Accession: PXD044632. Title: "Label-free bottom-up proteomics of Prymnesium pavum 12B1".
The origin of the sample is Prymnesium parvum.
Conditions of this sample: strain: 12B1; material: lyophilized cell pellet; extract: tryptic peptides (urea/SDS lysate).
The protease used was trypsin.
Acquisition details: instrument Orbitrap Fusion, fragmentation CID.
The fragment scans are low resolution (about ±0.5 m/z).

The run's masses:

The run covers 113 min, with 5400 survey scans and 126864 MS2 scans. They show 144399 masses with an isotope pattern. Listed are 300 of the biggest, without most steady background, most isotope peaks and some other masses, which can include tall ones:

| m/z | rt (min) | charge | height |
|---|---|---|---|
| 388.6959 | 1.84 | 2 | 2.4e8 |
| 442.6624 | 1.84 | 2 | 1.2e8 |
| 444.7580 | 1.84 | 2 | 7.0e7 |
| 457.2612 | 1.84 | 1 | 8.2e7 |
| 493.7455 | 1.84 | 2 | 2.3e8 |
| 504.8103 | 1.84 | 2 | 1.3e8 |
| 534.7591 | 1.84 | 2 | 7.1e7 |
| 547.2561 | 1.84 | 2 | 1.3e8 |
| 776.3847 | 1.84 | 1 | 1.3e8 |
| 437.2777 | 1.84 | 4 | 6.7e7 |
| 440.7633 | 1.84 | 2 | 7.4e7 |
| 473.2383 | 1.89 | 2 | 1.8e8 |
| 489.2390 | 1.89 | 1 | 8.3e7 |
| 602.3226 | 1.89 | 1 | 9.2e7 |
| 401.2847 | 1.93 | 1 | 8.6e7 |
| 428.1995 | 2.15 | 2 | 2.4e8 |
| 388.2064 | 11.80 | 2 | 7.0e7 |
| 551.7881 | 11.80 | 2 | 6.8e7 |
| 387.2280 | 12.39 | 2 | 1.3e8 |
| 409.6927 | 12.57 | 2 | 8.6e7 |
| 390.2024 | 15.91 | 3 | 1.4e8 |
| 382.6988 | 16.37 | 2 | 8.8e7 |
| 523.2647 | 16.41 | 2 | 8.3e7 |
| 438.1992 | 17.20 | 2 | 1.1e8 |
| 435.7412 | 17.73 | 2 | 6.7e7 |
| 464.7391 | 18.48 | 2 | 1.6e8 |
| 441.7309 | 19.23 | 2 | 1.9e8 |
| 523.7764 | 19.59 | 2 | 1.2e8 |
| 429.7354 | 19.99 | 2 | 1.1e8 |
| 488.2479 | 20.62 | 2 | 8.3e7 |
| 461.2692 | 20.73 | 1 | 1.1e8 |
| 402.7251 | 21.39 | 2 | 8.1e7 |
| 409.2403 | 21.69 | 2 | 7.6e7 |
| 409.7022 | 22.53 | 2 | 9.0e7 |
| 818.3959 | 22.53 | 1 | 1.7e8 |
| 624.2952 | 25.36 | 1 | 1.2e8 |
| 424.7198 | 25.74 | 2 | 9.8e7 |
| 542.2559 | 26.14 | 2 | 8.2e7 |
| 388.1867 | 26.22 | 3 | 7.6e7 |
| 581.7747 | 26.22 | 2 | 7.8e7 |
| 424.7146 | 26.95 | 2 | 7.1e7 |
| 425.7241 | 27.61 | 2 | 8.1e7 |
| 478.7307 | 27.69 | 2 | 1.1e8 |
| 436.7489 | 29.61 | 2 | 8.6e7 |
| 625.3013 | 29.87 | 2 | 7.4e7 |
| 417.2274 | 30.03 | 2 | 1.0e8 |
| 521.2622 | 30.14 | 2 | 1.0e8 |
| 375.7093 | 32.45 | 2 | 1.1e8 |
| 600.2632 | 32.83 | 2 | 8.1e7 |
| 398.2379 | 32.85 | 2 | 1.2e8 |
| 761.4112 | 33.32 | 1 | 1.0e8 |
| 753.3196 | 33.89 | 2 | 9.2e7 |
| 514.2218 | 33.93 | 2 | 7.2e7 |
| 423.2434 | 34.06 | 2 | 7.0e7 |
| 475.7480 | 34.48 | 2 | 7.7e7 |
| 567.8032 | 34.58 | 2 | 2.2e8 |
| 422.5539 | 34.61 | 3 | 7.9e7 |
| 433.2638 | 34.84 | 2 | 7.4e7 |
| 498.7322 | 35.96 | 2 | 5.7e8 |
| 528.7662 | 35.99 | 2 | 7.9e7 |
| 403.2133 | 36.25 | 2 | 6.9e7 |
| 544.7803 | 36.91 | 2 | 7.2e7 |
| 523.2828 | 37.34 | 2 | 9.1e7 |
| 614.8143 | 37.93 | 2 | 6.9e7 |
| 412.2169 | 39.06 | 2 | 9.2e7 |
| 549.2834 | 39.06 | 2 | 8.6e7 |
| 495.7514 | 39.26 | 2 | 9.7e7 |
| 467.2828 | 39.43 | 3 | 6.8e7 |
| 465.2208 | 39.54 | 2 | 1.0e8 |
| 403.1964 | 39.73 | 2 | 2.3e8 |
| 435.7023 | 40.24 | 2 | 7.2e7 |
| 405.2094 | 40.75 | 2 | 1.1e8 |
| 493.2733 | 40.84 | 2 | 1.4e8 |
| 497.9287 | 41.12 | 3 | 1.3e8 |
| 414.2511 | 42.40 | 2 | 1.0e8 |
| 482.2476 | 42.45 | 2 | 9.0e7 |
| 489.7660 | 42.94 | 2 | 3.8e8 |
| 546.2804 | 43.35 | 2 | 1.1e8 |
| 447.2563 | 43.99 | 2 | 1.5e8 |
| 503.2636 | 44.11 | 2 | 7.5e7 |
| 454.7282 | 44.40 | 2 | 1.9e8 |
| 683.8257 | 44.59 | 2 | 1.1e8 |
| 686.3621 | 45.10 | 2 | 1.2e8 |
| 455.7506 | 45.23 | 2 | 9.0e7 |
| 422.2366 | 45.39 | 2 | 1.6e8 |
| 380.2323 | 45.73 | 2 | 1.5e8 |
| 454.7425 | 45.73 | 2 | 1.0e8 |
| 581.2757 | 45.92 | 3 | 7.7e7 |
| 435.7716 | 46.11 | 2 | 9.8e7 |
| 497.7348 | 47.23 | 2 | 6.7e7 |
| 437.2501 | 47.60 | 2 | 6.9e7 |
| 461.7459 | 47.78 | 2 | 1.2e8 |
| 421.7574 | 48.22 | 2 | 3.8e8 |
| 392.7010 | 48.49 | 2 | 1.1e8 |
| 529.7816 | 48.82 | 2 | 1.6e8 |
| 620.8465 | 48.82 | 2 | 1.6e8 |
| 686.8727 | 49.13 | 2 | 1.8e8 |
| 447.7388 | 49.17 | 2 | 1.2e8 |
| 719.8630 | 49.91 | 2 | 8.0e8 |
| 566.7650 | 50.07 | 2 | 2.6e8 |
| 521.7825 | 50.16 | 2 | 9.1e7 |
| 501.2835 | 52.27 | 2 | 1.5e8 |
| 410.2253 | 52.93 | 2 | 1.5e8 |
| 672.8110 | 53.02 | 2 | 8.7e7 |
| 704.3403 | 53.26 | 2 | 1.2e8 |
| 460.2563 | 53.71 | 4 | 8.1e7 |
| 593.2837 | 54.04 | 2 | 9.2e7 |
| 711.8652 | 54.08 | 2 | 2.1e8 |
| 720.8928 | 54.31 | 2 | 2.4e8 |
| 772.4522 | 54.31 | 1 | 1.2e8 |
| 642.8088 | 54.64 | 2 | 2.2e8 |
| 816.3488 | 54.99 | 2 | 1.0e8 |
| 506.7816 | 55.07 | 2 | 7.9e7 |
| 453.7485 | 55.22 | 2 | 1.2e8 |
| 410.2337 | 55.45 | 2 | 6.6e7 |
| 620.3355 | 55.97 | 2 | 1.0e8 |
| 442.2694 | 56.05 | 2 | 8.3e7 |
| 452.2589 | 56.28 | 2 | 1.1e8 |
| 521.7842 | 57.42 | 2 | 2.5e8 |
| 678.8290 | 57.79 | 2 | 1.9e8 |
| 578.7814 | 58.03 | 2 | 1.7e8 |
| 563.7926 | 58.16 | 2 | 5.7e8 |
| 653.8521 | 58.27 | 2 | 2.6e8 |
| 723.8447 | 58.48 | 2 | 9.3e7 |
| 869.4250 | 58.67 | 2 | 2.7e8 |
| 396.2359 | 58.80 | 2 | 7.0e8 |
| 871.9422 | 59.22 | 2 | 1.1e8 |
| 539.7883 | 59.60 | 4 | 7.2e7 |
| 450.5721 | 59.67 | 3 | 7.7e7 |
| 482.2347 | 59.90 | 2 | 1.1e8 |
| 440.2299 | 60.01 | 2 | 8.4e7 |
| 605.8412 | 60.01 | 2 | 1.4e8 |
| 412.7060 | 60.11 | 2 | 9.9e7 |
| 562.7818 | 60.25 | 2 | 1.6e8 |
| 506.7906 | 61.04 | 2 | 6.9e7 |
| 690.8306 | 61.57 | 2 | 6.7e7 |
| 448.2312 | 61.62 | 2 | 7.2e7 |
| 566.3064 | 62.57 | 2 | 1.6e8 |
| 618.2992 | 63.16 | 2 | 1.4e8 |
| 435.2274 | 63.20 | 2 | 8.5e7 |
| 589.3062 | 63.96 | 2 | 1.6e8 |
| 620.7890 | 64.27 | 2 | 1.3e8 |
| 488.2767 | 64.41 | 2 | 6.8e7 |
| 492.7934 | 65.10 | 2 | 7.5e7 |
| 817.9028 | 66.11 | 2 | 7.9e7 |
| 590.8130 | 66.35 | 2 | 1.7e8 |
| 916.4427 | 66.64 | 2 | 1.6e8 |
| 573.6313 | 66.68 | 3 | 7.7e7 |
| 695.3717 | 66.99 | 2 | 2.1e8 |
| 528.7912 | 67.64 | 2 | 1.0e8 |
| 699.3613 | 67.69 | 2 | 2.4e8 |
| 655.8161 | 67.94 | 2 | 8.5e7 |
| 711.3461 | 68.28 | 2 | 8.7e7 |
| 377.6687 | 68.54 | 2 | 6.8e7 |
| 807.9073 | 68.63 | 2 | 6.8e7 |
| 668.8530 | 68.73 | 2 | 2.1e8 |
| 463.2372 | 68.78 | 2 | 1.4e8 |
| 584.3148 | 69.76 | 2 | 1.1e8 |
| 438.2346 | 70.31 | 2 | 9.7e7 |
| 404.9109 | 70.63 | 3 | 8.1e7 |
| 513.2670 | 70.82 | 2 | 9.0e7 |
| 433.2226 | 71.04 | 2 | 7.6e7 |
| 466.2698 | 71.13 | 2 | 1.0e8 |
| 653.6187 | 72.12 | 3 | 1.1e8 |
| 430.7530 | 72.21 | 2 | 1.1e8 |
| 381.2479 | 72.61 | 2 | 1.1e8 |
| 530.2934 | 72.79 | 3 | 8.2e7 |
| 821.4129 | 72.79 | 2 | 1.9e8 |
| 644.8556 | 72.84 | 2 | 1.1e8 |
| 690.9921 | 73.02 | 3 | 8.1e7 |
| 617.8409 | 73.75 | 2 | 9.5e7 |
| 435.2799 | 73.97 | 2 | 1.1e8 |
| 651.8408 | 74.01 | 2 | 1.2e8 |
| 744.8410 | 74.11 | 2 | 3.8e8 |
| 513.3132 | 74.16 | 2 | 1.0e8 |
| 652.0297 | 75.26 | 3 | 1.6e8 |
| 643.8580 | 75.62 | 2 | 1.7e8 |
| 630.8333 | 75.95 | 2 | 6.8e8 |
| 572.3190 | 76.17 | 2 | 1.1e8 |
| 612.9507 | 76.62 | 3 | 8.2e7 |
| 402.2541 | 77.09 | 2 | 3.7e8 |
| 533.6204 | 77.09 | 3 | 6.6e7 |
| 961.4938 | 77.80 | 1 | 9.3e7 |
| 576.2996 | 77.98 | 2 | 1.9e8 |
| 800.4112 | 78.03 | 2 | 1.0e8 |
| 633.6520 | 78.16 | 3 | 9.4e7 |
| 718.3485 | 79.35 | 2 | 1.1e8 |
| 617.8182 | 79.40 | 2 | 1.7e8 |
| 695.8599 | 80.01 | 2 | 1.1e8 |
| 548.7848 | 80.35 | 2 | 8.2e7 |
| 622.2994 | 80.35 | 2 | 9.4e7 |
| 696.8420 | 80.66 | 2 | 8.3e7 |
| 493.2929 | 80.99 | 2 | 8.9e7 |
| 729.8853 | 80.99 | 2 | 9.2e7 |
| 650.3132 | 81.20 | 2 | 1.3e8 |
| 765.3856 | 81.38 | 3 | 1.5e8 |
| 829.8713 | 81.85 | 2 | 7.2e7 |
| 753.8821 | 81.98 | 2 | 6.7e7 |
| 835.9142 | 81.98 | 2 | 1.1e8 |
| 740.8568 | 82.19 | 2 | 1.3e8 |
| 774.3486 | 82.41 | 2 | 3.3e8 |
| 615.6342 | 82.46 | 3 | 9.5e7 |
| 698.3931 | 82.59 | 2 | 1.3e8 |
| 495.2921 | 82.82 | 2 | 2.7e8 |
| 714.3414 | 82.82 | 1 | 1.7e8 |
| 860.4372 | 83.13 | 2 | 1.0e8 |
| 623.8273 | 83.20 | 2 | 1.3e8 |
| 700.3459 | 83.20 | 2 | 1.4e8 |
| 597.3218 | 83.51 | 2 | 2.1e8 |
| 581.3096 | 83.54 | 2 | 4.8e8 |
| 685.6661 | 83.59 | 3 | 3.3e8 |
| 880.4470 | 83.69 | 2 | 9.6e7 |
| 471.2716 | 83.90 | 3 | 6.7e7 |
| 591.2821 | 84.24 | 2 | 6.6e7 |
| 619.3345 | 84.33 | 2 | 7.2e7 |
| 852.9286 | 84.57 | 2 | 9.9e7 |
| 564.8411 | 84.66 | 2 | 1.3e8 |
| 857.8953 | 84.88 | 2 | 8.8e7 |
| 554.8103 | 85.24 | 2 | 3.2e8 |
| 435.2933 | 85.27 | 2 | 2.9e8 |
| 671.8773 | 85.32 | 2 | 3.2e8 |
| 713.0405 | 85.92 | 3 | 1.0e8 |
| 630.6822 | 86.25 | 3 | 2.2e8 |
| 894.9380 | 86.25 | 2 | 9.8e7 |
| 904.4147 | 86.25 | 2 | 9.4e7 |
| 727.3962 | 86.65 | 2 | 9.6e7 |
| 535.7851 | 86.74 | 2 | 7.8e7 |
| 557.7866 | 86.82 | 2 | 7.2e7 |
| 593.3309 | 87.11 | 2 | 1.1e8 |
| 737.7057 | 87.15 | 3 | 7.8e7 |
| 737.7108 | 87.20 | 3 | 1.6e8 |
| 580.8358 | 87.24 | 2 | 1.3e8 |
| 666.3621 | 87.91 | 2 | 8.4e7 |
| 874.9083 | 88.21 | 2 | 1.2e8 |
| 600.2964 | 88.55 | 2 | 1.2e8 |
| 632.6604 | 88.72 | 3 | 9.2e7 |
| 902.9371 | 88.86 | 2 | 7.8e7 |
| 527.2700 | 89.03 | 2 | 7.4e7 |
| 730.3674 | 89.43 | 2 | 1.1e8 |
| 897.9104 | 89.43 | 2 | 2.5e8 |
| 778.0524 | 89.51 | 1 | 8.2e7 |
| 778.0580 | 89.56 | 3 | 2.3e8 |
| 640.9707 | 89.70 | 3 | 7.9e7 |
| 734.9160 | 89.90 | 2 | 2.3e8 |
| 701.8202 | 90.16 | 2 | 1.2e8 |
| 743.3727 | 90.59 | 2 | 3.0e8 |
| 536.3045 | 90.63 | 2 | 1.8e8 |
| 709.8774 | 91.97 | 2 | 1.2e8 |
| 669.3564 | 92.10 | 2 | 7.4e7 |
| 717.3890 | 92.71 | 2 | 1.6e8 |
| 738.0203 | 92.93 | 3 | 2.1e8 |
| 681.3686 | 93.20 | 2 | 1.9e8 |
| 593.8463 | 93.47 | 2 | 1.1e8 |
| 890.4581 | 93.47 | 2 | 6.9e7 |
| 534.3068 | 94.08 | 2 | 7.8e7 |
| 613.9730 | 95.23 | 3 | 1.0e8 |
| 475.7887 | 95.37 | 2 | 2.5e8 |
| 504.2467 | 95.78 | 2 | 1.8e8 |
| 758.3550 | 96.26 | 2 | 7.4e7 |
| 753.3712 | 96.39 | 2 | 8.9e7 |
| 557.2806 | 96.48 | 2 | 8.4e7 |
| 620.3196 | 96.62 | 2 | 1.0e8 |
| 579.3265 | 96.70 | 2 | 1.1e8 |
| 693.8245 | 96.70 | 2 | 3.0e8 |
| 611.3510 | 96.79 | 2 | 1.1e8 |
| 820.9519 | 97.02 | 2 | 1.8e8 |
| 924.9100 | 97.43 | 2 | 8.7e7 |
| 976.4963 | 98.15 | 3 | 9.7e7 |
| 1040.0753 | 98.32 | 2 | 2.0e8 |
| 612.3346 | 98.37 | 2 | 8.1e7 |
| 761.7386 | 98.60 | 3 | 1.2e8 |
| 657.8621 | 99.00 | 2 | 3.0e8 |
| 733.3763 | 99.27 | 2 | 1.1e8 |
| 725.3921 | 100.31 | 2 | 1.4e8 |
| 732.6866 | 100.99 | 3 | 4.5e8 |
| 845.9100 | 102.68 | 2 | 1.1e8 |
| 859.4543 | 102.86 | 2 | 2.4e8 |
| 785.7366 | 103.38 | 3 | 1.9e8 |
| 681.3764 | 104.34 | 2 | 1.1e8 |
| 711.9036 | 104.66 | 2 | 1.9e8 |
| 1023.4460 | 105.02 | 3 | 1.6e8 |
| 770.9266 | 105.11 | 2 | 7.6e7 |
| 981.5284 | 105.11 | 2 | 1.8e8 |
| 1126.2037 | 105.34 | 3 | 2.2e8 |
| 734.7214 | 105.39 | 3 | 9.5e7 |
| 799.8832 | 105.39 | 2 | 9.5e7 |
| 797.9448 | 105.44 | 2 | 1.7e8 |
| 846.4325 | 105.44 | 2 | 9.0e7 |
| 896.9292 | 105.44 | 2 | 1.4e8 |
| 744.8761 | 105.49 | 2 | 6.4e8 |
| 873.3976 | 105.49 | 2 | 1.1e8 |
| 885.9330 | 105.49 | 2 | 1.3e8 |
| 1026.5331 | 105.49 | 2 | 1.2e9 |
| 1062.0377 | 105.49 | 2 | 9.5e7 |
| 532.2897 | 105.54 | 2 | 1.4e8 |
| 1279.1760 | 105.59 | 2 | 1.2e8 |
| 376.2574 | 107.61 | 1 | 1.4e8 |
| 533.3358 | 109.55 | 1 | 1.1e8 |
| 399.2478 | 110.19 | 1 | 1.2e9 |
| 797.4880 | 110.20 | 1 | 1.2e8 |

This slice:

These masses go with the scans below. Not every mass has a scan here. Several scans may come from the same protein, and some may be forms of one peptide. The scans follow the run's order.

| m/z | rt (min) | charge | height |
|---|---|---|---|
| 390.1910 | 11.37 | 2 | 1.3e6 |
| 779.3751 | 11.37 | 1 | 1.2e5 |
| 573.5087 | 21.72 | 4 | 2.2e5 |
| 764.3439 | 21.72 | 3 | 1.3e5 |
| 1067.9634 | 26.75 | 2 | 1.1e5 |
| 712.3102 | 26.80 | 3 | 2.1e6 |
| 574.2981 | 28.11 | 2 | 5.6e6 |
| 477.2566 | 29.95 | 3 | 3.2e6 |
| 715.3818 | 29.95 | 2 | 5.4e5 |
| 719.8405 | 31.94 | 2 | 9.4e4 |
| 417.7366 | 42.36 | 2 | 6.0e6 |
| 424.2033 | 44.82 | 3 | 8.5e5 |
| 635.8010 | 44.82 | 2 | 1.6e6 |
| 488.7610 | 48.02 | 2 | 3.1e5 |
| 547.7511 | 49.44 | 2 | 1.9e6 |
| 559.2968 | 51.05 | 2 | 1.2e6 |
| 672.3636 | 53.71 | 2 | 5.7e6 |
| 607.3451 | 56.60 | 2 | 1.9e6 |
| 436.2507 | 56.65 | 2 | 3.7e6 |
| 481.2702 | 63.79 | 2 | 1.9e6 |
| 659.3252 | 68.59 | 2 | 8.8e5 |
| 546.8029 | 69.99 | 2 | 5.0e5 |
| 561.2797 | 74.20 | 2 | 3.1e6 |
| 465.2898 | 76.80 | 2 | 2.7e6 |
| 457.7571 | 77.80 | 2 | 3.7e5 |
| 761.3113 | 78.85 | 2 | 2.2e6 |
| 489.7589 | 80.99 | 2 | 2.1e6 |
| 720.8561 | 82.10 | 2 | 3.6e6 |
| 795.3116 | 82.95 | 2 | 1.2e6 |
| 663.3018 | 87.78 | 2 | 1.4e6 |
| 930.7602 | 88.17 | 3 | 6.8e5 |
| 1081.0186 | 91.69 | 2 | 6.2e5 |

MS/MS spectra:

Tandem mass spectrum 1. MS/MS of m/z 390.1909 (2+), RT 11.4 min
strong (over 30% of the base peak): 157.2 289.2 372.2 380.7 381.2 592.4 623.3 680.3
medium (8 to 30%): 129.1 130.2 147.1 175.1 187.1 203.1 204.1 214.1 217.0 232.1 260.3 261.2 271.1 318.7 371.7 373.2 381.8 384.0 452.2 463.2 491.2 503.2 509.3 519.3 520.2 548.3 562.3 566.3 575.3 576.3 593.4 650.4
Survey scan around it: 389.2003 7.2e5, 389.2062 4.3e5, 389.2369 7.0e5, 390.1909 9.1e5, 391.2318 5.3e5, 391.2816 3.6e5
Candidate: VGGGGYGGR (confidence 99%)
From: RNA helicase (AB1Y20_017704, A0AB34JP82)
Peaks accounted for:
mz,ion
175.1,y1 +R
232.1,y2 +G
289.2,y3 +G
452.2,y4 +Y
509.3,y5 +G
566.3,y6 +G
623.3,y7 +G
680.3,y8 +G
157.2,b2 +VG
214.1,b3 +G
491.2,b6 +GGY
548.3,b7 +G
129.1,a2
463.2,a6
271.1,b4 or y3-H2O
381.2,precursor-H2O^2

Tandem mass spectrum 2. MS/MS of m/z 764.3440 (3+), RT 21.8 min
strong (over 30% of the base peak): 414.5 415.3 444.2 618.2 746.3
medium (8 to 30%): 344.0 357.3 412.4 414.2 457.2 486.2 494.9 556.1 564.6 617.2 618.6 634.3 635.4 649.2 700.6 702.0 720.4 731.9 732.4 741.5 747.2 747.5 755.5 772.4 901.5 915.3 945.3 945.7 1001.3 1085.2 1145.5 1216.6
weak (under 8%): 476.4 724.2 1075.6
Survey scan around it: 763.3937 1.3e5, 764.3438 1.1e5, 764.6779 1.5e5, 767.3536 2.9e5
Candidate: REATEDNEAEASSEEAKPAEK (confidence 90%)
From: Membrane insertase YidC/Oxa/ALB C-terminal domain-containing protein (AB1Y20_006672, A0AB34IZI5)
Peaks accounted for:
mz,ion
444.2,y4
772.4,y7 +EAK
901.5,y8 +E
494.9,y9^2 +S
1075.6,y10 +S
357.3,b3 +REA
945.3,b8
1145.5,b10 +AE
1216.6,b11 +A
649.2,b18^3
755.5,y7-NH3

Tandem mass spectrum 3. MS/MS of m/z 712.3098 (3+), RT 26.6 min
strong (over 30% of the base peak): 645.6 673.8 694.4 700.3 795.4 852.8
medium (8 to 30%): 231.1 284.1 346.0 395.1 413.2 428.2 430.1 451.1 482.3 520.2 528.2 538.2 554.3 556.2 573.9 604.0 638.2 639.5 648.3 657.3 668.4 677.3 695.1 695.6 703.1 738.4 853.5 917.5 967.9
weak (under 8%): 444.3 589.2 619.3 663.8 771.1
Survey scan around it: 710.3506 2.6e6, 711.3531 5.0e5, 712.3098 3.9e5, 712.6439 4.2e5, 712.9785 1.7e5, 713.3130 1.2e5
Candidate: EATEDNEAEASSEEAKPAEK (confidence 99%)
From: Membrane insertase YidC/Oxa/ALB C-terminal domain-containing protein (AB1Y20_006672, A0AB34IZI5)
Peaks accounted for:
mz,ion
444.3,y4
538.2,y10^2
573.9,y11^2 +A
638.2,y12^2 +E
673.8,y13^2 +A
738.4,y14^2 +E
795.4,y15^2 +N
852.8,y16^2 +D
917.5,y17^2 +E
967.9,y18^2 +T
645.6,y18^3
554.3,y5-H2O
284.1,b3-H2O
413.2,b4-H2O
528.2,b5-H2O
771.1,b7-H2O

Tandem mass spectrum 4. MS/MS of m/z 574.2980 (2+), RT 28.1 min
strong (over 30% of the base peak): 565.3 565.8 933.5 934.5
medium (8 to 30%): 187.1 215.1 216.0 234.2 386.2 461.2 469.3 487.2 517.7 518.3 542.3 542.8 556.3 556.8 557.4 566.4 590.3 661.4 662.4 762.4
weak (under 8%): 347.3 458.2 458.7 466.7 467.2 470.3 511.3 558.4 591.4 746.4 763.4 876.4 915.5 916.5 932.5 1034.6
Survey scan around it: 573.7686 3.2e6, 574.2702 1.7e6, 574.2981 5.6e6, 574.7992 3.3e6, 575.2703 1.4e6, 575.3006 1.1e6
Candidate: LTGNTAENLSK (confidence 99%)
From: Anoctamin transmembrane domain-containing protein (AB1Y20_013285, A0AB34INU6)
Peaks accounted for:
mz,ion
234.2,y2 +SK
347.3,y3 +L
461.2,y4 +N
590.3,y5 +E
661.4,y6 +A
762.4,y7 +T
876.4,y8 +N
933.5,y9 +G
467.2,y9^2
1034.6,y10 +T
517.7,y10^2
215.1,b2 +LT
386.2,b4 +GN
487.2,b5 +T
915.5,y9-H2O
469.3,b5-H2O
187.1,a2
565.3,precursor-H2O^2
591.4,y5 iso1
662.4,y6 iso1
763.4,y7 iso1
934.5,y9 iso1

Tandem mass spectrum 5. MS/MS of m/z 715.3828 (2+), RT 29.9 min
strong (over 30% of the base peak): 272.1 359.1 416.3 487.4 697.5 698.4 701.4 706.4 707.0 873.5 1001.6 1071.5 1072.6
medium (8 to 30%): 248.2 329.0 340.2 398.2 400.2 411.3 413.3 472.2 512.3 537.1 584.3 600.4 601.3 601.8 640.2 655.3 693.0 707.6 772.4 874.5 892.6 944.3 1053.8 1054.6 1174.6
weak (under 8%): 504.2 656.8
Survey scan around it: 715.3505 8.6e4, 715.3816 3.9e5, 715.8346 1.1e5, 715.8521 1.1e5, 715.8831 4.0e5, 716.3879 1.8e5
Candidate: EVEAQTATLSKPR (confidence 99%)
From: Uncharacterized protein (AB1Y20_020027, A0AB34JTE3)
Peaks accounted for:
mz,ion
272.1,y2 +PR
400.2,y3 +K
487.4,y4 +S
600.4,y5 +L
701.4,y6 +T
772.4,y7 +A
873.5,y8 +T
1001.6,y9 +Q
1072.6,y10 +A
537.1,y10^2
601.8,y11^2 +E
340.2,b3-H2O
411.3,b4-H2O
640.2,b6-H2O
706.4,precursor-H2O^2
874.5,y8 iso1

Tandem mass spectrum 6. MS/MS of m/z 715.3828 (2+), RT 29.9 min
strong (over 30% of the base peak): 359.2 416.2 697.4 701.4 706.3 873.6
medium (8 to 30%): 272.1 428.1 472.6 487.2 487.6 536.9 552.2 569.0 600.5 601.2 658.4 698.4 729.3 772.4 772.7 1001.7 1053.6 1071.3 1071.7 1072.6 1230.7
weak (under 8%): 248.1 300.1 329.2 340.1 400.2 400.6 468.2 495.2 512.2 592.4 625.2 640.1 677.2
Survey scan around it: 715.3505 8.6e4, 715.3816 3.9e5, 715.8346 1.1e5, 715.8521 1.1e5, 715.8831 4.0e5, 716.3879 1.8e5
Same precursor as scan 5 and at about the same time. Shared peaks include scan 5's y3, y4, y5, y6, y7, y8, y9 and y10^2.
Candidate: EVEAQTATLSKPR (confidence 99%)
From: Uncharacterized protein (AB1Y20_020027, A0AB34JTE3)
Peaks accounted for:
mz,ion
272.1,y2 +PR
400.6,y3 +K
487.2,y4 +S
600.5,y5 +L
701.4,y6 +T
772.7,y7 +A
873.6,y8 +T
1001.7,y9 +Q
536.9,y10^2 +A
601.2,y11^2 +E
658.4,b6
729.3,b7 +A
592.4,y11-H2O^2
340.1,b3-H2O
706.3,precursor-H2O^2

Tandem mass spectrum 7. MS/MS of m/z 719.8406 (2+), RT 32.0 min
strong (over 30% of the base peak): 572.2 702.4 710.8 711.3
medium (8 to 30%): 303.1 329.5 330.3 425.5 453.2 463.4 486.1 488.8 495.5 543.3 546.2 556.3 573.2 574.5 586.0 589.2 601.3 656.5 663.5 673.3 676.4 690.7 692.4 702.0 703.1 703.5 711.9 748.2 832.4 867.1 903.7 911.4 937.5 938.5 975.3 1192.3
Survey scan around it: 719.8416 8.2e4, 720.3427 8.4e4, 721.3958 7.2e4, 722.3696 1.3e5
Candidate: YSVNGSGTTPEAQK (confidence 60%)
From: CS domain-containing protein (AB1Y20_019554, A0AB34JUF1), if the peptide is right
Peaks accounted for:
mz,ion
572.2,y5
673.3,y6 +T
975.3,y10
867.1,b9
748.2,b8-H2O
710.8,precursor-H2O^2
573.2,y5 iso1

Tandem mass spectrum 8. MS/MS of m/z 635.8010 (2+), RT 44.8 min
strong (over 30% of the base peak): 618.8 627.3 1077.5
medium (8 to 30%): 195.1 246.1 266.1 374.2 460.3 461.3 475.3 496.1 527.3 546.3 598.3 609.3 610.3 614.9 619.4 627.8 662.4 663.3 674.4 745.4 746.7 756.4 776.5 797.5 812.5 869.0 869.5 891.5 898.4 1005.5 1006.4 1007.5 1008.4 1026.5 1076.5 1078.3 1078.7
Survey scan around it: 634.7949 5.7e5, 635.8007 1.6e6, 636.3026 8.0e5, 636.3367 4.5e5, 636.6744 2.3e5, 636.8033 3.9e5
Candidate: GHADDISDLTAR (confidence 99%)
From: Anoctamin transmembrane domain-containing protein (AB1Y20_013285, A0AB34INU6)
Peaks accounted for:
mz,ion
246.1,y2 +AR
460.3,y4 +LT
662.4,y6 +SD
1005.5,y9 +DDI
1076.5,y10 +A
195.1,b2 +GH
266.1,b3 +A
496.1,b5 +DD
609.3,b6 +I

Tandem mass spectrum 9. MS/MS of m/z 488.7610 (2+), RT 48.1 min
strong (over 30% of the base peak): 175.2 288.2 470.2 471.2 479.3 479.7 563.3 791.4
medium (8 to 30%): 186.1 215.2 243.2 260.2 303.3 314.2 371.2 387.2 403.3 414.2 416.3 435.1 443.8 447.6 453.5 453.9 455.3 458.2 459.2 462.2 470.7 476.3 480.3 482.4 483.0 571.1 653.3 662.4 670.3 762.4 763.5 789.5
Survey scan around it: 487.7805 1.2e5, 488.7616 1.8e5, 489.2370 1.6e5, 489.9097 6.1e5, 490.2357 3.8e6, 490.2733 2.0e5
Candidate: NAEVFIQR (confidence 99%)
From: Mitochondrial inner membrane protease subunit (AB1Y20_011937, A0AB34IN10)
Peaks accounted for:
mz,ion
175.2,y1 +R
303.3,y2 +Q
416.3,y3 +I
563.3,y4 +F
662.4,y5 +V
791.4,y6 +E
186.1,b2 +NA
414.2,b4 +EV
479.7,precursor-H2O^2

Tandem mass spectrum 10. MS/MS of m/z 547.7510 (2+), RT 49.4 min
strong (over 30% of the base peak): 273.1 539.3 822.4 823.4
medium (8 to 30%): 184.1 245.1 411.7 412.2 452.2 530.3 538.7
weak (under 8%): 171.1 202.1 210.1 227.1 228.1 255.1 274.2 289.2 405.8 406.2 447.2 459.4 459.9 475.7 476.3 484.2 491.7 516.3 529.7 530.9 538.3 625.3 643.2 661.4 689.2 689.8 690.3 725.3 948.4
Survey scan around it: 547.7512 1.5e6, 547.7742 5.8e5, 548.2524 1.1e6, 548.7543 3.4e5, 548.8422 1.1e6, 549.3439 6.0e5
Candidate: GSGAPSWYNR (confidence 95%)
From: Anoctamin transmembrane domain-containing protein (AB1Y20_013285, A0AB34INU6)
Peaks accounted for:
mz,ion
289.2,y2 +NR
452.2,y3 +Y
725.3,y5 +SW
822.4,y6 +P
411.7,y6^2
447.2,y7^2 +A
475.7,y8^2 +G
202.1,b3 +GSG
273.1,b4 +A
643.2,b7 +PSW
184.1,b3-H2O
255.1,b4-H2O
625.3,b7-H2O
245.1,a4
538.7,precursor-H2O^2
823.4,y6 iso1

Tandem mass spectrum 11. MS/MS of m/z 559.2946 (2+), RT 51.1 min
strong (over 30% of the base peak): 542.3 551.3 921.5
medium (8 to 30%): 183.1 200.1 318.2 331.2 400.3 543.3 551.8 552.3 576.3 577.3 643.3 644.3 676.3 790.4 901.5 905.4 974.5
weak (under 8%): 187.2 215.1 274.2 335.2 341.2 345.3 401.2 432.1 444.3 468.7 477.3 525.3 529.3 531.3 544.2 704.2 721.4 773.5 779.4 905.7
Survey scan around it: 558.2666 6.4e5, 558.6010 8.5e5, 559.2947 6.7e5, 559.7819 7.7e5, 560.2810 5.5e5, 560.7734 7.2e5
Candidate: unassigned

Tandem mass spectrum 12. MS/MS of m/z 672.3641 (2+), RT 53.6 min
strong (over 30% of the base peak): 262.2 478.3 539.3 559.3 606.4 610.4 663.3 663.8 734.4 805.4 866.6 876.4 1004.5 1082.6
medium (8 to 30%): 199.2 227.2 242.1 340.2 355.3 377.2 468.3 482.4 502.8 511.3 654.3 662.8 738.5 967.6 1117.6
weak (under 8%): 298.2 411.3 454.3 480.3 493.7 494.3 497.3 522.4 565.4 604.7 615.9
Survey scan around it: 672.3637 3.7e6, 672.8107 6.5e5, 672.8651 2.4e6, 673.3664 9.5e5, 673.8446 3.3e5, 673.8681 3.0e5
Candidate: LLLQAAQQTDSR (confidence 99%)
From: Uncharacterized protein (AB1Y20_020027, A0AB34JTE3)
Peaks accounted for:
mz,ion
262.2,y2 +SR
377.2,y3 +D
478.3,y4 +T
606.4,y5 +Q
734.4,y6 +Q
805.4,y7 +A
876.4,y8 +A
1004.5,y9 +Q
502.8,y9^2
1117.6,y10 +L
559.3,y10^2
615.9,y11^2 +L
227.2,b2 +LL
340.2,b3 +L
468.3,b4 +Q
539.3,b5 +A
610.4,b6 +A
738.5,b7 +Q
866.6,b8 +Q
967.6,b9 +T
1082.6,b10 +D
493.7,y9-H2O^2
522.4,b5-NH3
199.2,a2
511.3,a5
663.3,precursor-H2O^2

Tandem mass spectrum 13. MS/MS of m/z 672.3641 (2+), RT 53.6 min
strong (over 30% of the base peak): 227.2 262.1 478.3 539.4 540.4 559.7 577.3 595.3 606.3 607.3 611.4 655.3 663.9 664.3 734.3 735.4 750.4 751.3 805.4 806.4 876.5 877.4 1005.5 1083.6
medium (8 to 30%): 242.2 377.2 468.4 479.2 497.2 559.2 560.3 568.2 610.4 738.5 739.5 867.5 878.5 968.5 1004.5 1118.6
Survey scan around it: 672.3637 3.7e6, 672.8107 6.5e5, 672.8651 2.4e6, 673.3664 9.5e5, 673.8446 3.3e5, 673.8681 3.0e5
The same precursor as scan 12 and at about the same time. Shared peaks include scan 12's y3, y4, y5, y6, y7, y8, y9 and y10^2.
Candidate: LLLQAAQQTDSR (confidence 99%)
From: Uncharacterized protein (AB1Y20_020027, A0AB34JTE3)
Peaks accounted for:
mz,ion
262.1,y2 +SR
377.2,y3 +D
478.3,y4 +T
606.3,y5 +Q
734.3,y6 +Q
805.4,y7 +A
876.5,y8 +A
1004.5,y9 +Q
559.2,y10^2 +L
227.2,b2 +LL
468.4,b4 +LQ
539.4,b5 +A
610.4,b6 +A
738.5,b7 +Q
664.3,precursor-NH3^2

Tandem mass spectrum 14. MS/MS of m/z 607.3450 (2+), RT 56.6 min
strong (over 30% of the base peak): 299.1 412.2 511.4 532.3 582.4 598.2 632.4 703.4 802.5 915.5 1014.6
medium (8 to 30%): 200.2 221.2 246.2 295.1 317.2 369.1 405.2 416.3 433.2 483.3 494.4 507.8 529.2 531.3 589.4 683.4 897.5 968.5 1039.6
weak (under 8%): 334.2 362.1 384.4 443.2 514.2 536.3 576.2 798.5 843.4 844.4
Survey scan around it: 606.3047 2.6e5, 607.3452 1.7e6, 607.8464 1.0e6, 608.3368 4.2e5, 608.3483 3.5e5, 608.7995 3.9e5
Candidate: AQVLVATDVAAR (confidence 99%)
From: RNA helicase (AB1Y20_017704, A0AB34JP82)
Peaks accounted for:
mz,ion
246.2,y2 +AR
317.2,y3 +A
416.3,y4 +V
531.3,y5 +D
632.4,y6 +T
703.4,y7 +A
802.5,y8 +V
915.5,y9 +L
1014.6,y10 +V
507.8,y10^2
200.2,b2 +AQ
299.1,b3 +V
412.2,b4 +L
511.4,b5 +V
582.4,b6 +A
683.4,b7 +T
798.5,b8 +D
897.5,b9 +V
968.5,b10 +A
1039.6,b11 +A
514.2,y5-NH3
494.4,b5-NH3
384.4,a4
483.3,a5
598.2,precursor-H2O^2

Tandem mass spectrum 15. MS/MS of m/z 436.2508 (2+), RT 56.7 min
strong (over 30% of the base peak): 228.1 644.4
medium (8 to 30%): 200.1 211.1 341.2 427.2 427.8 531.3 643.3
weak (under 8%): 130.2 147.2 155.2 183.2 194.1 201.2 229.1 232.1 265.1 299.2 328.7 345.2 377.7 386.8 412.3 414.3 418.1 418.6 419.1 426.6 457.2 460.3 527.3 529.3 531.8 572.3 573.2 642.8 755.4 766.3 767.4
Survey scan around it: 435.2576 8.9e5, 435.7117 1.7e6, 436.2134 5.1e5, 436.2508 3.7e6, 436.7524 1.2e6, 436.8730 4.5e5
Candidate: VQLADLGR (confidence 99%)
From: Uncharacterized protein (AB1Y20_020027, A0AB34JTE3)
Peaks accounted for:
mz,ion
232.1,y2 +GR
345.2,y3 +L
460.3,y4 +D
531.3,y5 +A
644.4,y6 +L
386.8,y7^2 +Q
228.1,b2 +VQ
341.2,b3 +L
412.3,b4 +A
527.3,b5 +D
211.1,b2-NH3
200.1,a2
427.2,precursor-H2O^2

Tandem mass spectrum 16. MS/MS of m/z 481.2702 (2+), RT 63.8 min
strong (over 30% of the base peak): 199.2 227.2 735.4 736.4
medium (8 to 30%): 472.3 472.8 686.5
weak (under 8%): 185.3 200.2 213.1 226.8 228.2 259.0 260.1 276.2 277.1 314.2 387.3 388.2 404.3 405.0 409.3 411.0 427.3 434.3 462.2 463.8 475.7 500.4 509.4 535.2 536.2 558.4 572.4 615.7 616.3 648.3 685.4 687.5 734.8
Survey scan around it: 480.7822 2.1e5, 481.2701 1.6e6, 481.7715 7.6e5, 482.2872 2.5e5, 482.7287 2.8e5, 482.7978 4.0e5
Candidate: LISLMQEK (confidence 99%)
From: RNA helicase (AB1Y20_017704, A0AB34JP82)
Peaks accounted for:
mz,ion
276.2,y2 +EK
404.3,y3 +Q
535.2,y4 +M
648.3,y5 +L
735.4,y6 +S
227.2,b2 +LI
314.2,b3 +S
427.3,b4 +L
558.4,b5 +M
686.5,b6 +Q
409.3,b4-H2O
199.2,a2
472.3,precursor-H2O^2
536.2,y4 iso1
687.5,b6 iso1
736.4,y6 iso1

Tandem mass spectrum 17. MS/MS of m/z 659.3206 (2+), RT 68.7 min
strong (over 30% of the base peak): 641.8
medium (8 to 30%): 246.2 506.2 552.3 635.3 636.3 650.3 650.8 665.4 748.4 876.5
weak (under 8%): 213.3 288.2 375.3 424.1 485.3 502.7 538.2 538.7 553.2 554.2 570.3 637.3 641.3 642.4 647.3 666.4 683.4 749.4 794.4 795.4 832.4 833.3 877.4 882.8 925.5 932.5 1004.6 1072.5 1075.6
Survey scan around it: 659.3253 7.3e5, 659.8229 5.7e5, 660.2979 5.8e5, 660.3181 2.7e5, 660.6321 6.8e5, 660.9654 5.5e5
Candidate: ELAQQIEMEAR (confidence 99%)
From: RNA helicase (AB1Y20_017704, A0AB34JP82)
Peaks accounted for:
mz,ion
246.2,y2 +AR
375.3,y3 +E
506.2,y4 +M
635.3,y5 +E
748.4,y6 +I
876.5,y7 +Q
1004.6,y8 +Q
1075.6,y9 +A
538.2,y9^2
570.3,b5
683.4,b6 +I
1072.5,b9 +EME
552.3,b5-H2O
665.4,b6-H2O
794.4,b7-H2O
925.5,b8-H2O
650.3,precursor-H2O^2
553.2,b5-H2O iso1
636.3,y5 iso1
749.4,y6 iso1
877.4,y7 iso1

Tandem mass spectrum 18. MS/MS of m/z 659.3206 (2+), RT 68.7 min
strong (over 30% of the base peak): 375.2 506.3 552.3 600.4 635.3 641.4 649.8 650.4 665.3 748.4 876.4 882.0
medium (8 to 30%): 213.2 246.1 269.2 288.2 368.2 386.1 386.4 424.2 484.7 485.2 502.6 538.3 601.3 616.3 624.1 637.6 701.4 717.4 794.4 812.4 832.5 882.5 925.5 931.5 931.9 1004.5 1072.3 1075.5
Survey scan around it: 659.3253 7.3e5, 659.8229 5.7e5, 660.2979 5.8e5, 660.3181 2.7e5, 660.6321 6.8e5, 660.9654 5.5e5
The same precursor as scan 17 and at about the same time. Recurring here: that scan's y3, y4, y5, y6, y7, y8, y9 and y9^2.
Candidate: ELAQQIEMEAR (confidence 99%)
From: RNA helicase (AB1Y20_017704, A0AB34JP82)
Peaks accounted for:
mz,ion
246.1,y2 +AR
375.2,y3 +E
506.3,y4 +M
635.3,y5 +E
748.4,y6 +I
876.4,y7 +Q
1004.5,y8 +Q
1075.5,y9 +A
538.3,y9^2
812.4,b7
424.2,b4-H2O
552.3,b5-H2O
794.4,b7-H2O
925.5,b8-H2O
649.8,precursor-H2O^2

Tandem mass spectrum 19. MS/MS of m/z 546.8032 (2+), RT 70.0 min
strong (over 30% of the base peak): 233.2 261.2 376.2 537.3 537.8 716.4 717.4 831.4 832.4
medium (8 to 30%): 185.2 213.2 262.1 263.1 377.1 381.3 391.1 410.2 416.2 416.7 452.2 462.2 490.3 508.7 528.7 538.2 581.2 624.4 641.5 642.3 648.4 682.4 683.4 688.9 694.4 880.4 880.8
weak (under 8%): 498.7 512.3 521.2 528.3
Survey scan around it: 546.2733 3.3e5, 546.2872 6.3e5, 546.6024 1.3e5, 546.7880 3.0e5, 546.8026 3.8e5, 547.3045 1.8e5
Candidate: LVSVLEGGYR (confidence 99%)
From: Histone deacetylase domain-containing protein (AB1Y20_022493, A0AB34JJ02)
Peaks accounted for:
mz,ion
452.2,y4
581.2,y5 +E
694.4,y6 +L
880.4,y8 +SV
490.3,y9^2 +V
213.2,b2 +LV
512.3,b5 +SVL
641.5,b6 +E
381.3,b4-H2O
185.2,a2
537.8,precursor-H2O^2

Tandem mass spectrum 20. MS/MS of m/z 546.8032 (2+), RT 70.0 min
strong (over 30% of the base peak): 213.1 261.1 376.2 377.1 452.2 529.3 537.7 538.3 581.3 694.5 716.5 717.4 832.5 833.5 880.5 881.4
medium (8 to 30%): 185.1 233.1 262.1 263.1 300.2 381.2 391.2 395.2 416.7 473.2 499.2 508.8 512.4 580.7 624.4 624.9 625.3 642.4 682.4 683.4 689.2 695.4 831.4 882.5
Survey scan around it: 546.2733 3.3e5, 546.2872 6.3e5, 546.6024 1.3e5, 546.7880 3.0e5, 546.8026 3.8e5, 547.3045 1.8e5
Same precursor as scan 19 and at about the same time. The peaks in common include scan 19's b2, b5, y4, y5, y6 and y8.
Candidate: LVSVLEGGYR (confidence 99%)
From: Histone deacetylase domain-containing protein (AB1Y20_022493, A0AB34JJ02)
Peaks accounted for:
mz,ion
395.2,y3 +GYR
452.2,y4 +G
581.3,y5 +E
694.5,y6 +L
880.5,y8 +SV
213.1,b2 +LV
300.2,b3 +S
512.4,b5 +VL
381.2,b4-H2O
185.1,a2
537.7,precursor-H2O^2
695.4,y6 iso1
881.4,y8 iso1

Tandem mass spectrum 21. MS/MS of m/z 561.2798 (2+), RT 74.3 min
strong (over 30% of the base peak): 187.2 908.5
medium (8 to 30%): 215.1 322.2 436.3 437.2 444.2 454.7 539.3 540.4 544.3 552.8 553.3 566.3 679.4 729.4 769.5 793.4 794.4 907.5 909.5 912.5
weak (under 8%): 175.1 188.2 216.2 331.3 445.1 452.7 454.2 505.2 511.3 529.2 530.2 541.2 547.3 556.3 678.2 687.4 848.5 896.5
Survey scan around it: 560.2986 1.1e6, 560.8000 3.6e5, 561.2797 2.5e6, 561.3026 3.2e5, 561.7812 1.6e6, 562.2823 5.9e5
Candidate: TLNDLENFR (confidence 99%)
From: Anoctamin transmembrane domain-containing protein (AB1Y20_013285, A0AB34INU6)
Peaks accounted for:
mz,ion
175.1,y1 +R
322.2,y2 +F
436.3,y3 +N
678.2,y5 +LE
793.4,y6 +D
907.5,y7 +N
454.2,y7^2
215.1,b2 +TL
444.2,b4 +ND
547.3,y4-H2O
539.3,b5-H2O
540.4,b5-NH3
187.2,a2

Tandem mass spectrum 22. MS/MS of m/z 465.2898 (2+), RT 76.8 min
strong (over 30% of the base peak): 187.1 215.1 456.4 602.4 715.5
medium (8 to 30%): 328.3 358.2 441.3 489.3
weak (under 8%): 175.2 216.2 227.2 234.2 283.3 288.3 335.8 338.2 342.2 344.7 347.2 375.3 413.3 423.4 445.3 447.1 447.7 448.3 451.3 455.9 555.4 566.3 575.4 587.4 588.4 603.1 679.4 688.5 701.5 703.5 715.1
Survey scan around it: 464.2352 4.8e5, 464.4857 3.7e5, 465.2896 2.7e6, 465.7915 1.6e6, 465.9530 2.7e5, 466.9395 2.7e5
Candidate: TLLLNSLR (confidence 99%)
From: RNA helicase (AB1Y20_017704, A0AB34JP82)
Peaks accounted for:
mz,ion
175.2,y1 +R
288.3,y2 +L
375.3,y3 +S
489.3,y4 +N
602.4,y5 +L
715.5,y6 +L
215.1,b2 +TL
328.3,b3 +L
441.3,b4 +L
555.4,b5 +N
423.4,b4-H2O
187.1,a2
358.2,y3-NH3 or y6^2
456.4,precursor-H2O^2

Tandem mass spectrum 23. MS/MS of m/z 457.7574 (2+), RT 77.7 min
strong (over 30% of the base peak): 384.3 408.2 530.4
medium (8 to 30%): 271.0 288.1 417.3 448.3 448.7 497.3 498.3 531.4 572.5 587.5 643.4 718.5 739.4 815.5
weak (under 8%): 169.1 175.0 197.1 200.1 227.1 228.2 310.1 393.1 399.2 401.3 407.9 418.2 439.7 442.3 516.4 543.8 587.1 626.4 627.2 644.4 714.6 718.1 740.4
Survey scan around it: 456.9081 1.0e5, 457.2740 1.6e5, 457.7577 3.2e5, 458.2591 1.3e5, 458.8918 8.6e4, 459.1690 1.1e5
Candidate: VPMADLLR (confidence 99%)
From: Histone deacetylase domain-containing protein (AB1Y20_022493, A0AB34JJ02)
Peaks accounted for:
mz,ion
175.0,y1 +R
288.1,y2 +L
401.3,y3 +L
516.4,y4 +D
587.5,y5 +A
718.5,y6 +M
815.5,y7 +P
408.2,y7^2
197.1,b2 +VP
399.2,b4 +MA
271.0,y2-NH3
384.3,y3-NH3
310.1,b3-H2O
169.1,a2
448.7,precursor-H2O^2

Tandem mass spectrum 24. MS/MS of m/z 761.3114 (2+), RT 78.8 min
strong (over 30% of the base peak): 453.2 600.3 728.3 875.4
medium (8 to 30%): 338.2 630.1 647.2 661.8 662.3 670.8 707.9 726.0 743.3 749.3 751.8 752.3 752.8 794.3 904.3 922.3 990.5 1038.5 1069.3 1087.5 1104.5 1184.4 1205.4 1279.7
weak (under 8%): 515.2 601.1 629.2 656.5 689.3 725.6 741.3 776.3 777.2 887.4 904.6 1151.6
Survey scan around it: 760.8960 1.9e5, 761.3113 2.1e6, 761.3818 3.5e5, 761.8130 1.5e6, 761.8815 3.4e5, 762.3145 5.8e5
Candidate: SGGDTNDFQFDRY (confidence 99%)
From: RNA helicase (AB1Y20_017704, A0AB34JP82)
Peaks accounted for:
mz,ion
338.2,y2 +RY
453.2,y3 +D
600.3,y4 +F
728.3,y5 +Q
875.4,y6 +F
990.5,y7 +D
1104.5,y8 +N
1205.4,y9 +T
689.3,y11^2 +GD
647.2,b7
794.3,b8 +F
922.3,b9 +Q
1069.3,b10 +F
1184.4,b11 +D
670.8,b12^2 +R
1087.5,y8-NH3
515.2,b6-NH3
629.2,b7-H2O
630.1,b7-NH3
776.3,b8-H2O
904.3,b9-H2O
752.3,precursor-H2O^2

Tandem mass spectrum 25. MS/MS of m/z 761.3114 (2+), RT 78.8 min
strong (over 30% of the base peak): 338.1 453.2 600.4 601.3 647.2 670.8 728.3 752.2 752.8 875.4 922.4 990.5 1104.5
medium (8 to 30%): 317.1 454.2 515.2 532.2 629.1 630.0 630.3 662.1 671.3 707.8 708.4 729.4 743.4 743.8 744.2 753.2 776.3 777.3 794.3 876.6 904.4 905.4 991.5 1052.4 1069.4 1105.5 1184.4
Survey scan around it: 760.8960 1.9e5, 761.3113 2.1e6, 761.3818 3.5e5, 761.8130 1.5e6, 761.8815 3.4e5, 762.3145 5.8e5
Same precursor as scan 24 and at about the same time. Shared peaks include that scan's b12^2, y2, y3, y4, y5, y6, y7 and y8.
Candidate: SGGDTNDFQFDRY (confidence 99%)
From: RNA helicase (AB1Y20_017704, A0AB34JP82)
Peaks accounted for:
mz,ion
338.1,y2 +RY
453.2,y3 +D
600.4,y4 +F
728.3,y5 +Q
875.4,y6 +F
990.5,y7 +D
1104.5,y8 +N
317.1,b4
532.2,b6 +TN
647.2,b7 +D
794.3,b8 +F
922.4,b9 +Q
1069.4,b10 +F
1184.4,b11 +D
670.8,b12^2 +R
515.2,b6-NH3
629.1,b7-H2O
776.3,b8-H2O
904.4,b9-H2O
905.4,b9-NH3
1052.4,b10-NH3
752.2,precursor-H2O^2
454.2,y3 iso1
601.3,y4 iso1
729.4,y5 iso1
876.6,y6 iso1
991.5,y7 iso1
1105.5,y8 iso1

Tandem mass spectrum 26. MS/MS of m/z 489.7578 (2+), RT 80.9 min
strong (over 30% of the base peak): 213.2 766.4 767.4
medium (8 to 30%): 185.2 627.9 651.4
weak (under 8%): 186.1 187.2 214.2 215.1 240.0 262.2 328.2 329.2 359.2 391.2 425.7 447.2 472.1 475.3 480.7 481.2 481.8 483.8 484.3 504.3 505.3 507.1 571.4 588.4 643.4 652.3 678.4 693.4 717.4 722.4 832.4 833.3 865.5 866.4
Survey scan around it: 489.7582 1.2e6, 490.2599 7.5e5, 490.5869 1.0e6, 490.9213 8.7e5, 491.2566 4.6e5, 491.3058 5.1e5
Candidate: LVDFLEDK (confidence 99%)
From: RNA helicase (AB1Y20_017704, A0AB34JP82)
Peaks accounted for:
mz,ion
262.2,y2 +DK
391.2,y3 +E
504.3,y4 +L
651.4,y5 +F
766.4,y6 +D
865.5,y7 +V
213.2,b2 +LV
328.2,b3 +D
475.3,b4 +F
588.4,b5 +L
717.4,b6 +E
832.4,b7 +D
571.4,b5-NH3
185.2,a2
505.3,y4 iso1
652.3,y5 iso1
767.4,y6 iso1
866.4,y7 iso1

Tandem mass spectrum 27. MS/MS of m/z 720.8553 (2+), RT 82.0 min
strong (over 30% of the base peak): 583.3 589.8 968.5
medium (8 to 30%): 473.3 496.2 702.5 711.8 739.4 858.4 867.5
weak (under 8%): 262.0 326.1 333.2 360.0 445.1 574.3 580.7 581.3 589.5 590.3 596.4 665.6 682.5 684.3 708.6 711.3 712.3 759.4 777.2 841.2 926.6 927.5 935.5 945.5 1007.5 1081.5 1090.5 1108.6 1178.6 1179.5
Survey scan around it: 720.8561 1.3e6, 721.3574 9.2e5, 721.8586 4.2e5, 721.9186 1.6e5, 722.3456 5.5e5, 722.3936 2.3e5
Candidate: FDPITQGVSYASR (confidence 99%)
From: Anoctamin transmembrane domain-containing protein (AB1Y20_013285, A0AB34INU6)
Peaks accounted for:
mz,ion
333.2,y3 +ASR
496.2,y4 +Y
583.3,y5 +S
682.5,y6 +V
739.4,y7 +G
867.5,y8 +Q
968.5,y9 +T
1081.5,y10 +I
1178.6,y11 +P
589.8,y11^2
360.0,b3 +FDP
473.3,b4 +I
574.3,b5 +T
702.5,b6 +Q
759.4,b7 +G
858.4,b8 +V
945.5,b9 +S
1108.6,b10 +Y
684.3,b6-H2O
1090.5,b10-H2O
711.8,precursor-H2O^2

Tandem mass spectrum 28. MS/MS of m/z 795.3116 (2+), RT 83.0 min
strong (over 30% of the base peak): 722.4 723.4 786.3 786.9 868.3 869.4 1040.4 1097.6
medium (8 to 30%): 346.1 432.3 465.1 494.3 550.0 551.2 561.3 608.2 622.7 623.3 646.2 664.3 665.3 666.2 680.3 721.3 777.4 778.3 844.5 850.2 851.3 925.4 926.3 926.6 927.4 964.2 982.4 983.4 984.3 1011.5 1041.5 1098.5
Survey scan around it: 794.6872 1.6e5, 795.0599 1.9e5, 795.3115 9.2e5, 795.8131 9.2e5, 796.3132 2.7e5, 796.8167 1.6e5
Candidate: DDDFGGGGFGGGGGFDR (confidence 99%)
From: RNA helicase (AB1Y20_017704, A0AB34JP82)
Peaks accounted for:
mz,ion
494.3,y4
551.2,y5 +G
608.2,y6 +G
665.3,y7 +G
722.4,y8 +G
869.4,y9 +F
983.4,y11 +GG
1040.4,y12 +G
1097.6,y13 +G
622.7,y14^2 +F
680.3,y15^2 +D
346.1,b3 +DDD
664.3,b7
721.3,b8 +G
868.3,b9 +F
925.4,b10 +G
982.4,b11 +G
646.2,b7-H2O
850.2,b9-H2O
465.1,a4
786.3,precursor-H2O^2
723.4,y8 iso1
851.3,b9-H2O iso1
984.3,y11 iso1
1041.5,y12 iso1
1098.5,y13 iso1

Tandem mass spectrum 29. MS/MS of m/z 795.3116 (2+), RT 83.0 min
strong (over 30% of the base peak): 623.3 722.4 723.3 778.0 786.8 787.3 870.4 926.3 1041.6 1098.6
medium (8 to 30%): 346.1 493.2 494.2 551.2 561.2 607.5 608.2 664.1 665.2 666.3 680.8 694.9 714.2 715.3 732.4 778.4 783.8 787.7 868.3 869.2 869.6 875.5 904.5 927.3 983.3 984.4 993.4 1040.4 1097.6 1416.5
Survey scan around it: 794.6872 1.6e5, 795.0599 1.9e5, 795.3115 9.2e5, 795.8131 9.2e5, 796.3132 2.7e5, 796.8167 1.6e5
The same precursor as scan 28 and at about the same time. Shared peaks include scan 28's y5, y6, y7, y8, y9, y11, y12 and y13.
Candidate: DDDFGGGGFGGGGGFDR (confidence 99%)
From: RNA helicase (AB1Y20_017704, A0AB34JP82)
Peaks accounted for:
mz,ion
551.2,y5
608.2,y6 +G
665.2,y7 +G
722.4,y8 +G
869.2,y9 +F
926.3,y10 +G
983.3,y11 +G
1040.4,y12 +G
1097.6,y13 +G
623.3,y14^2 +F
346.1,b3 +DDD
493.2,b4 +F
664.1,b7 +GGG
868.3,b9 +GF
787.3,precursor-NH3^2
927.3,y10 iso1

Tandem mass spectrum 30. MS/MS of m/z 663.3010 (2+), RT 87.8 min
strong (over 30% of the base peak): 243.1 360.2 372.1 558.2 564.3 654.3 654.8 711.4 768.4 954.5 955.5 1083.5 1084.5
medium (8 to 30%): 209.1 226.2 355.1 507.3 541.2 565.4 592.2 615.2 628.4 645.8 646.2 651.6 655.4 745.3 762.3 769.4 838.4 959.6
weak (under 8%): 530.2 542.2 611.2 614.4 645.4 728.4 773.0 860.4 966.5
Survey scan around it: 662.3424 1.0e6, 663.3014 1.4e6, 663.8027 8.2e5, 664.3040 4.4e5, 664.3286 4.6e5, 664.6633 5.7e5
Candidate: NQEWGFGFNAR (confidence 99%)
From: Uncharacterized protein (AB1Y20_020027, A0AB34JTE3)
Peaks accounted for:
mz,ion
360.2,y3 +NAR
507.3,y4 +F
564.3,y5 +G
711.4,y6 +F
768.4,y7 +G
954.5,y8 +W
1083.5,y9 +E
243.1,b2 +NQ
372.1,b3 +E
558.2,b4 +W
615.2,b5 +G
762.3,b6 +F
966.5,b8 +GF
226.2,b2-NH3
355.1,b3-NH3
541.2,b4-NH3
745.3,b6-NH3
530.2,a4
654.8,precursor-H2O^2
565.4,y5 iso1
769.4,y7 iso1
955.5,y8 iso1
1084.5,y9 iso1

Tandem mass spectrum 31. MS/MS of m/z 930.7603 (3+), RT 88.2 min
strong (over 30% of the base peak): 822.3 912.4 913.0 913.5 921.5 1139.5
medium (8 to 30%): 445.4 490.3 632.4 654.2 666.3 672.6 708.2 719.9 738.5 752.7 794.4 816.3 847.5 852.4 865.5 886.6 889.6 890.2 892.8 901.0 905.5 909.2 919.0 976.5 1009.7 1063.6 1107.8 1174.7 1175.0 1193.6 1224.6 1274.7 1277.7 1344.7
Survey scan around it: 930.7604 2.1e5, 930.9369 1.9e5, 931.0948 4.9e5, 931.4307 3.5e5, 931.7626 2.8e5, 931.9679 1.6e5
Candidate: no reliable match

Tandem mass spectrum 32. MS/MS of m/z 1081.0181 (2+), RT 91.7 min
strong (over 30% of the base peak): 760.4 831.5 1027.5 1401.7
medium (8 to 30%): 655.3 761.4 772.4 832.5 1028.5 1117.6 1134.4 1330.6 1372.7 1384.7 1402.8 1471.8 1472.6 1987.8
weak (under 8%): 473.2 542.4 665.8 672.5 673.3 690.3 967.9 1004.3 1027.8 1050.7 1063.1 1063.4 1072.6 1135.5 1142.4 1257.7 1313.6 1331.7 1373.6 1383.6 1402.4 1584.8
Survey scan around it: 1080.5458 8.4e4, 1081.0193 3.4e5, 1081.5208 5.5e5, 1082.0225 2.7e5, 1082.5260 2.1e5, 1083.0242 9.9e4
Candidate: QVFDSIVDDDPVAPSGSVTGR (confidence 90%)
From: Anoctamin transmembrane domain-containing protein (AB1Y20_013285, A0AB34INU6)
Peaks accounted for:
mz,ion
760.4,y8
831.5,y9 +A
1027.5,y11 +PV
1257.7,y13 +DD
1372.7,y14 +D
1471.8,y15 +V
1584.8,y16 +I
690.3,b6
1134.4,b10
1330.6,b12 +PV
1401.7,b13 +A
473.2,b4-NH3
672.5,b6-H2O
772.4,b7-NH3
1117.6,b10-NH3
1313.6,b12-NH3
1383.6,b13-H2O
1384.7,b13-NH3
832.5,y9 iso1
1135.5,b10 iso1
1331.7,b12 iso1
1373.6,y14 iso1
1472.6,y15 iso1

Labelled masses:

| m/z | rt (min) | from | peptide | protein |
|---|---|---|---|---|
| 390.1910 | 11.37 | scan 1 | VGGGGYGGR | RNA helicase (A0AB34JP82) |
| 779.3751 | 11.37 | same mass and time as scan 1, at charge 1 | VGGGGYGGR | RNA helicase (A0AB34JP82) |
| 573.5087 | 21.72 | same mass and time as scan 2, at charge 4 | REATEDNEAEASSEEAKPAEK | Membrane insertase YidC/Oxa/ALB C-terminal domain-containing protein (A0AB34IZI5) |
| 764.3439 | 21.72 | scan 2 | REATEDNEAEASSEEAKPAEK | Membrane insertase YidC/Oxa/ALB C-terminal domain-containing protein (A0AB34IZI5) |
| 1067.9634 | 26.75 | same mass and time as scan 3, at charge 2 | EATEDNEAEASSEEAKPAEK | Membrane insertase YidC/Oxa/ALB C-terminal domain-containing protein (A0AB34IZI5) |
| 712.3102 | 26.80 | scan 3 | EATEDNEAEASSEEAKPAEK | Membrane insertase YidC/Oxa/ALB C-terminal domain-containing protein (A0AB34IZI5) |
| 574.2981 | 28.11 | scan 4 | LTGNTAENLSK | Anoctamin transmembrane domain-containing protein (A0AB34INU6) |
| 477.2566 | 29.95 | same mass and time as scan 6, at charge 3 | EVEAQTATLSKPR | Uncharacterized protein (A0AB34JTE3) |
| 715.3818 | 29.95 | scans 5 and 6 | EVEAQTATLSKPR | Uncharacterized protein (A0AB34JTE3) |
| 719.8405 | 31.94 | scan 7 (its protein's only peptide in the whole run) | YSVNGSGTTPEAQK (uncertain) | CS domain-containing protein (A0AB34JUF1), if the peptide is right (rests on one peptide) |
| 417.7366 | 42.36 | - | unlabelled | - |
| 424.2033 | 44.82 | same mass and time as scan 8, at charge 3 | GHADDISDLTAR | Anoctamin transmembrane domain-containing protein (A0AB34INU6) |
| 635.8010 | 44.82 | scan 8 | GHADDISDLTAR | Anoctamin transmembrane domain-containing protein (A0AB34INU6) |
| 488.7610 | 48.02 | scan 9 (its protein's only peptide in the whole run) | NAEVFIQR | Mitochondrial inner membrane protease subunit (A0AB34IN10) (rests on one peptide) |
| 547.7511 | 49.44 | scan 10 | GSGAPSWYNR | Anoctamin transmembrane domain-containing protein (A0AB34INU6) |
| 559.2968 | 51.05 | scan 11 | unlabelled | - |
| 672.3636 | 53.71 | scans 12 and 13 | LLLQAAQQTDSR | Uncharacterized protein (A0AB34JTE3) |
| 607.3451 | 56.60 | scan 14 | AQVLVATDVAAR | RNA helicase (A0AB34JP82) |
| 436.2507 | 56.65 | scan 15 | VQLADLGR | Uncharacterized protein (A0AB34JTE3) |
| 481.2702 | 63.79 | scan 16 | LISLMQEK | RNA helicase (A0AB34JP82) |
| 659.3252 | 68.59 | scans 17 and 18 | ELAQQIEMEAR | RNA helicase (A0AB34JP82) |
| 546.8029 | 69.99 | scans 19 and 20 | LVSVLEGGYR | Histone deacetylase domain-containing protein (A0AB34JJ02) |
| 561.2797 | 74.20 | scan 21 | TLNDLENFR | Anoctamin transmembrane domain-containing protein (A0AB34INU6) |
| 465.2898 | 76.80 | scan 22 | TLLLNSLR | RNA helicase (A0AB34JP82) |
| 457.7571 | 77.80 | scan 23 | VPMADLLR | Histone deacetylase domain-containing protein (A0AB34JJ02) |
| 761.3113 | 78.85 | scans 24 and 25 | SGGDTNDFQFDRY | RNA helicase (A0AB34JP82) |
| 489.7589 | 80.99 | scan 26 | LVDFLEDK | RNA helicase (A0AB34JP82) |
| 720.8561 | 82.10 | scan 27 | FDPITQGVSYASR | Anoctamin transmembrane domain-containing protein (A0AB34INU6) |
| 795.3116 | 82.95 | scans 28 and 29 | DDDFGGGGFGGGGGFDR | RNA helicase (A0AB34JP82) |
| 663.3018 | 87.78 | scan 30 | NQEWGFGFNAR | Uncharacterized protein (A0AB34JTE3) |
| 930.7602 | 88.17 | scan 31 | unlabelled | - |
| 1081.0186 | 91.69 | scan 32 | QVFDSIVDDDPVAPSGSVTGR | Anoctamin transmembrane domain-containing protein (A0AB34INU6) |

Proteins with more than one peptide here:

- Scans 1, 14, 16, 17, 18, 22, 24, 25, 26, 28 and 29: 8 peptides of RNA helicase (AB1Y20_017704, A0AB34JP82). These scans cover residues 181-191, 234-249, 345-352, 409-420, 513-521, 581-597 and 606-618 of its 618 residues.
- Scans 2 and 3: 2 peptides of Membrane insertase YidC/Oxa/ALB C-terminal domain-containing protein (AB1Y20_006672, A0AB34IZI5). These scans cover residues 363-383 of its 387 residues.
- Scans 4, 8, 10, 21, 27 and 32: 6 peptides of Anoctamin transmembrane domain-containing protein (AB1Y20_013285, A0AB34INU6). These scans cover residues 70-92, 483-491, 816-828, 881-890 and 1039-1059 of its 1060 residues.
- Scans 5, 6, 12, 13, 15 and 30: 4 peptides of Uncharacterized protein (AB1Y20_020027, A0AB34JTE3). These scans cover residues 104-115, 237-249, 342-349 and 506-516 of its 584 residues.
- Scans 19, 20 and 23: 2 peptides of Histone deacetylase domain-containing protein (AB1Y20_022493, A0AB34JJ02). These scans cover residues 439-446 and 727-736 of its 841 residues.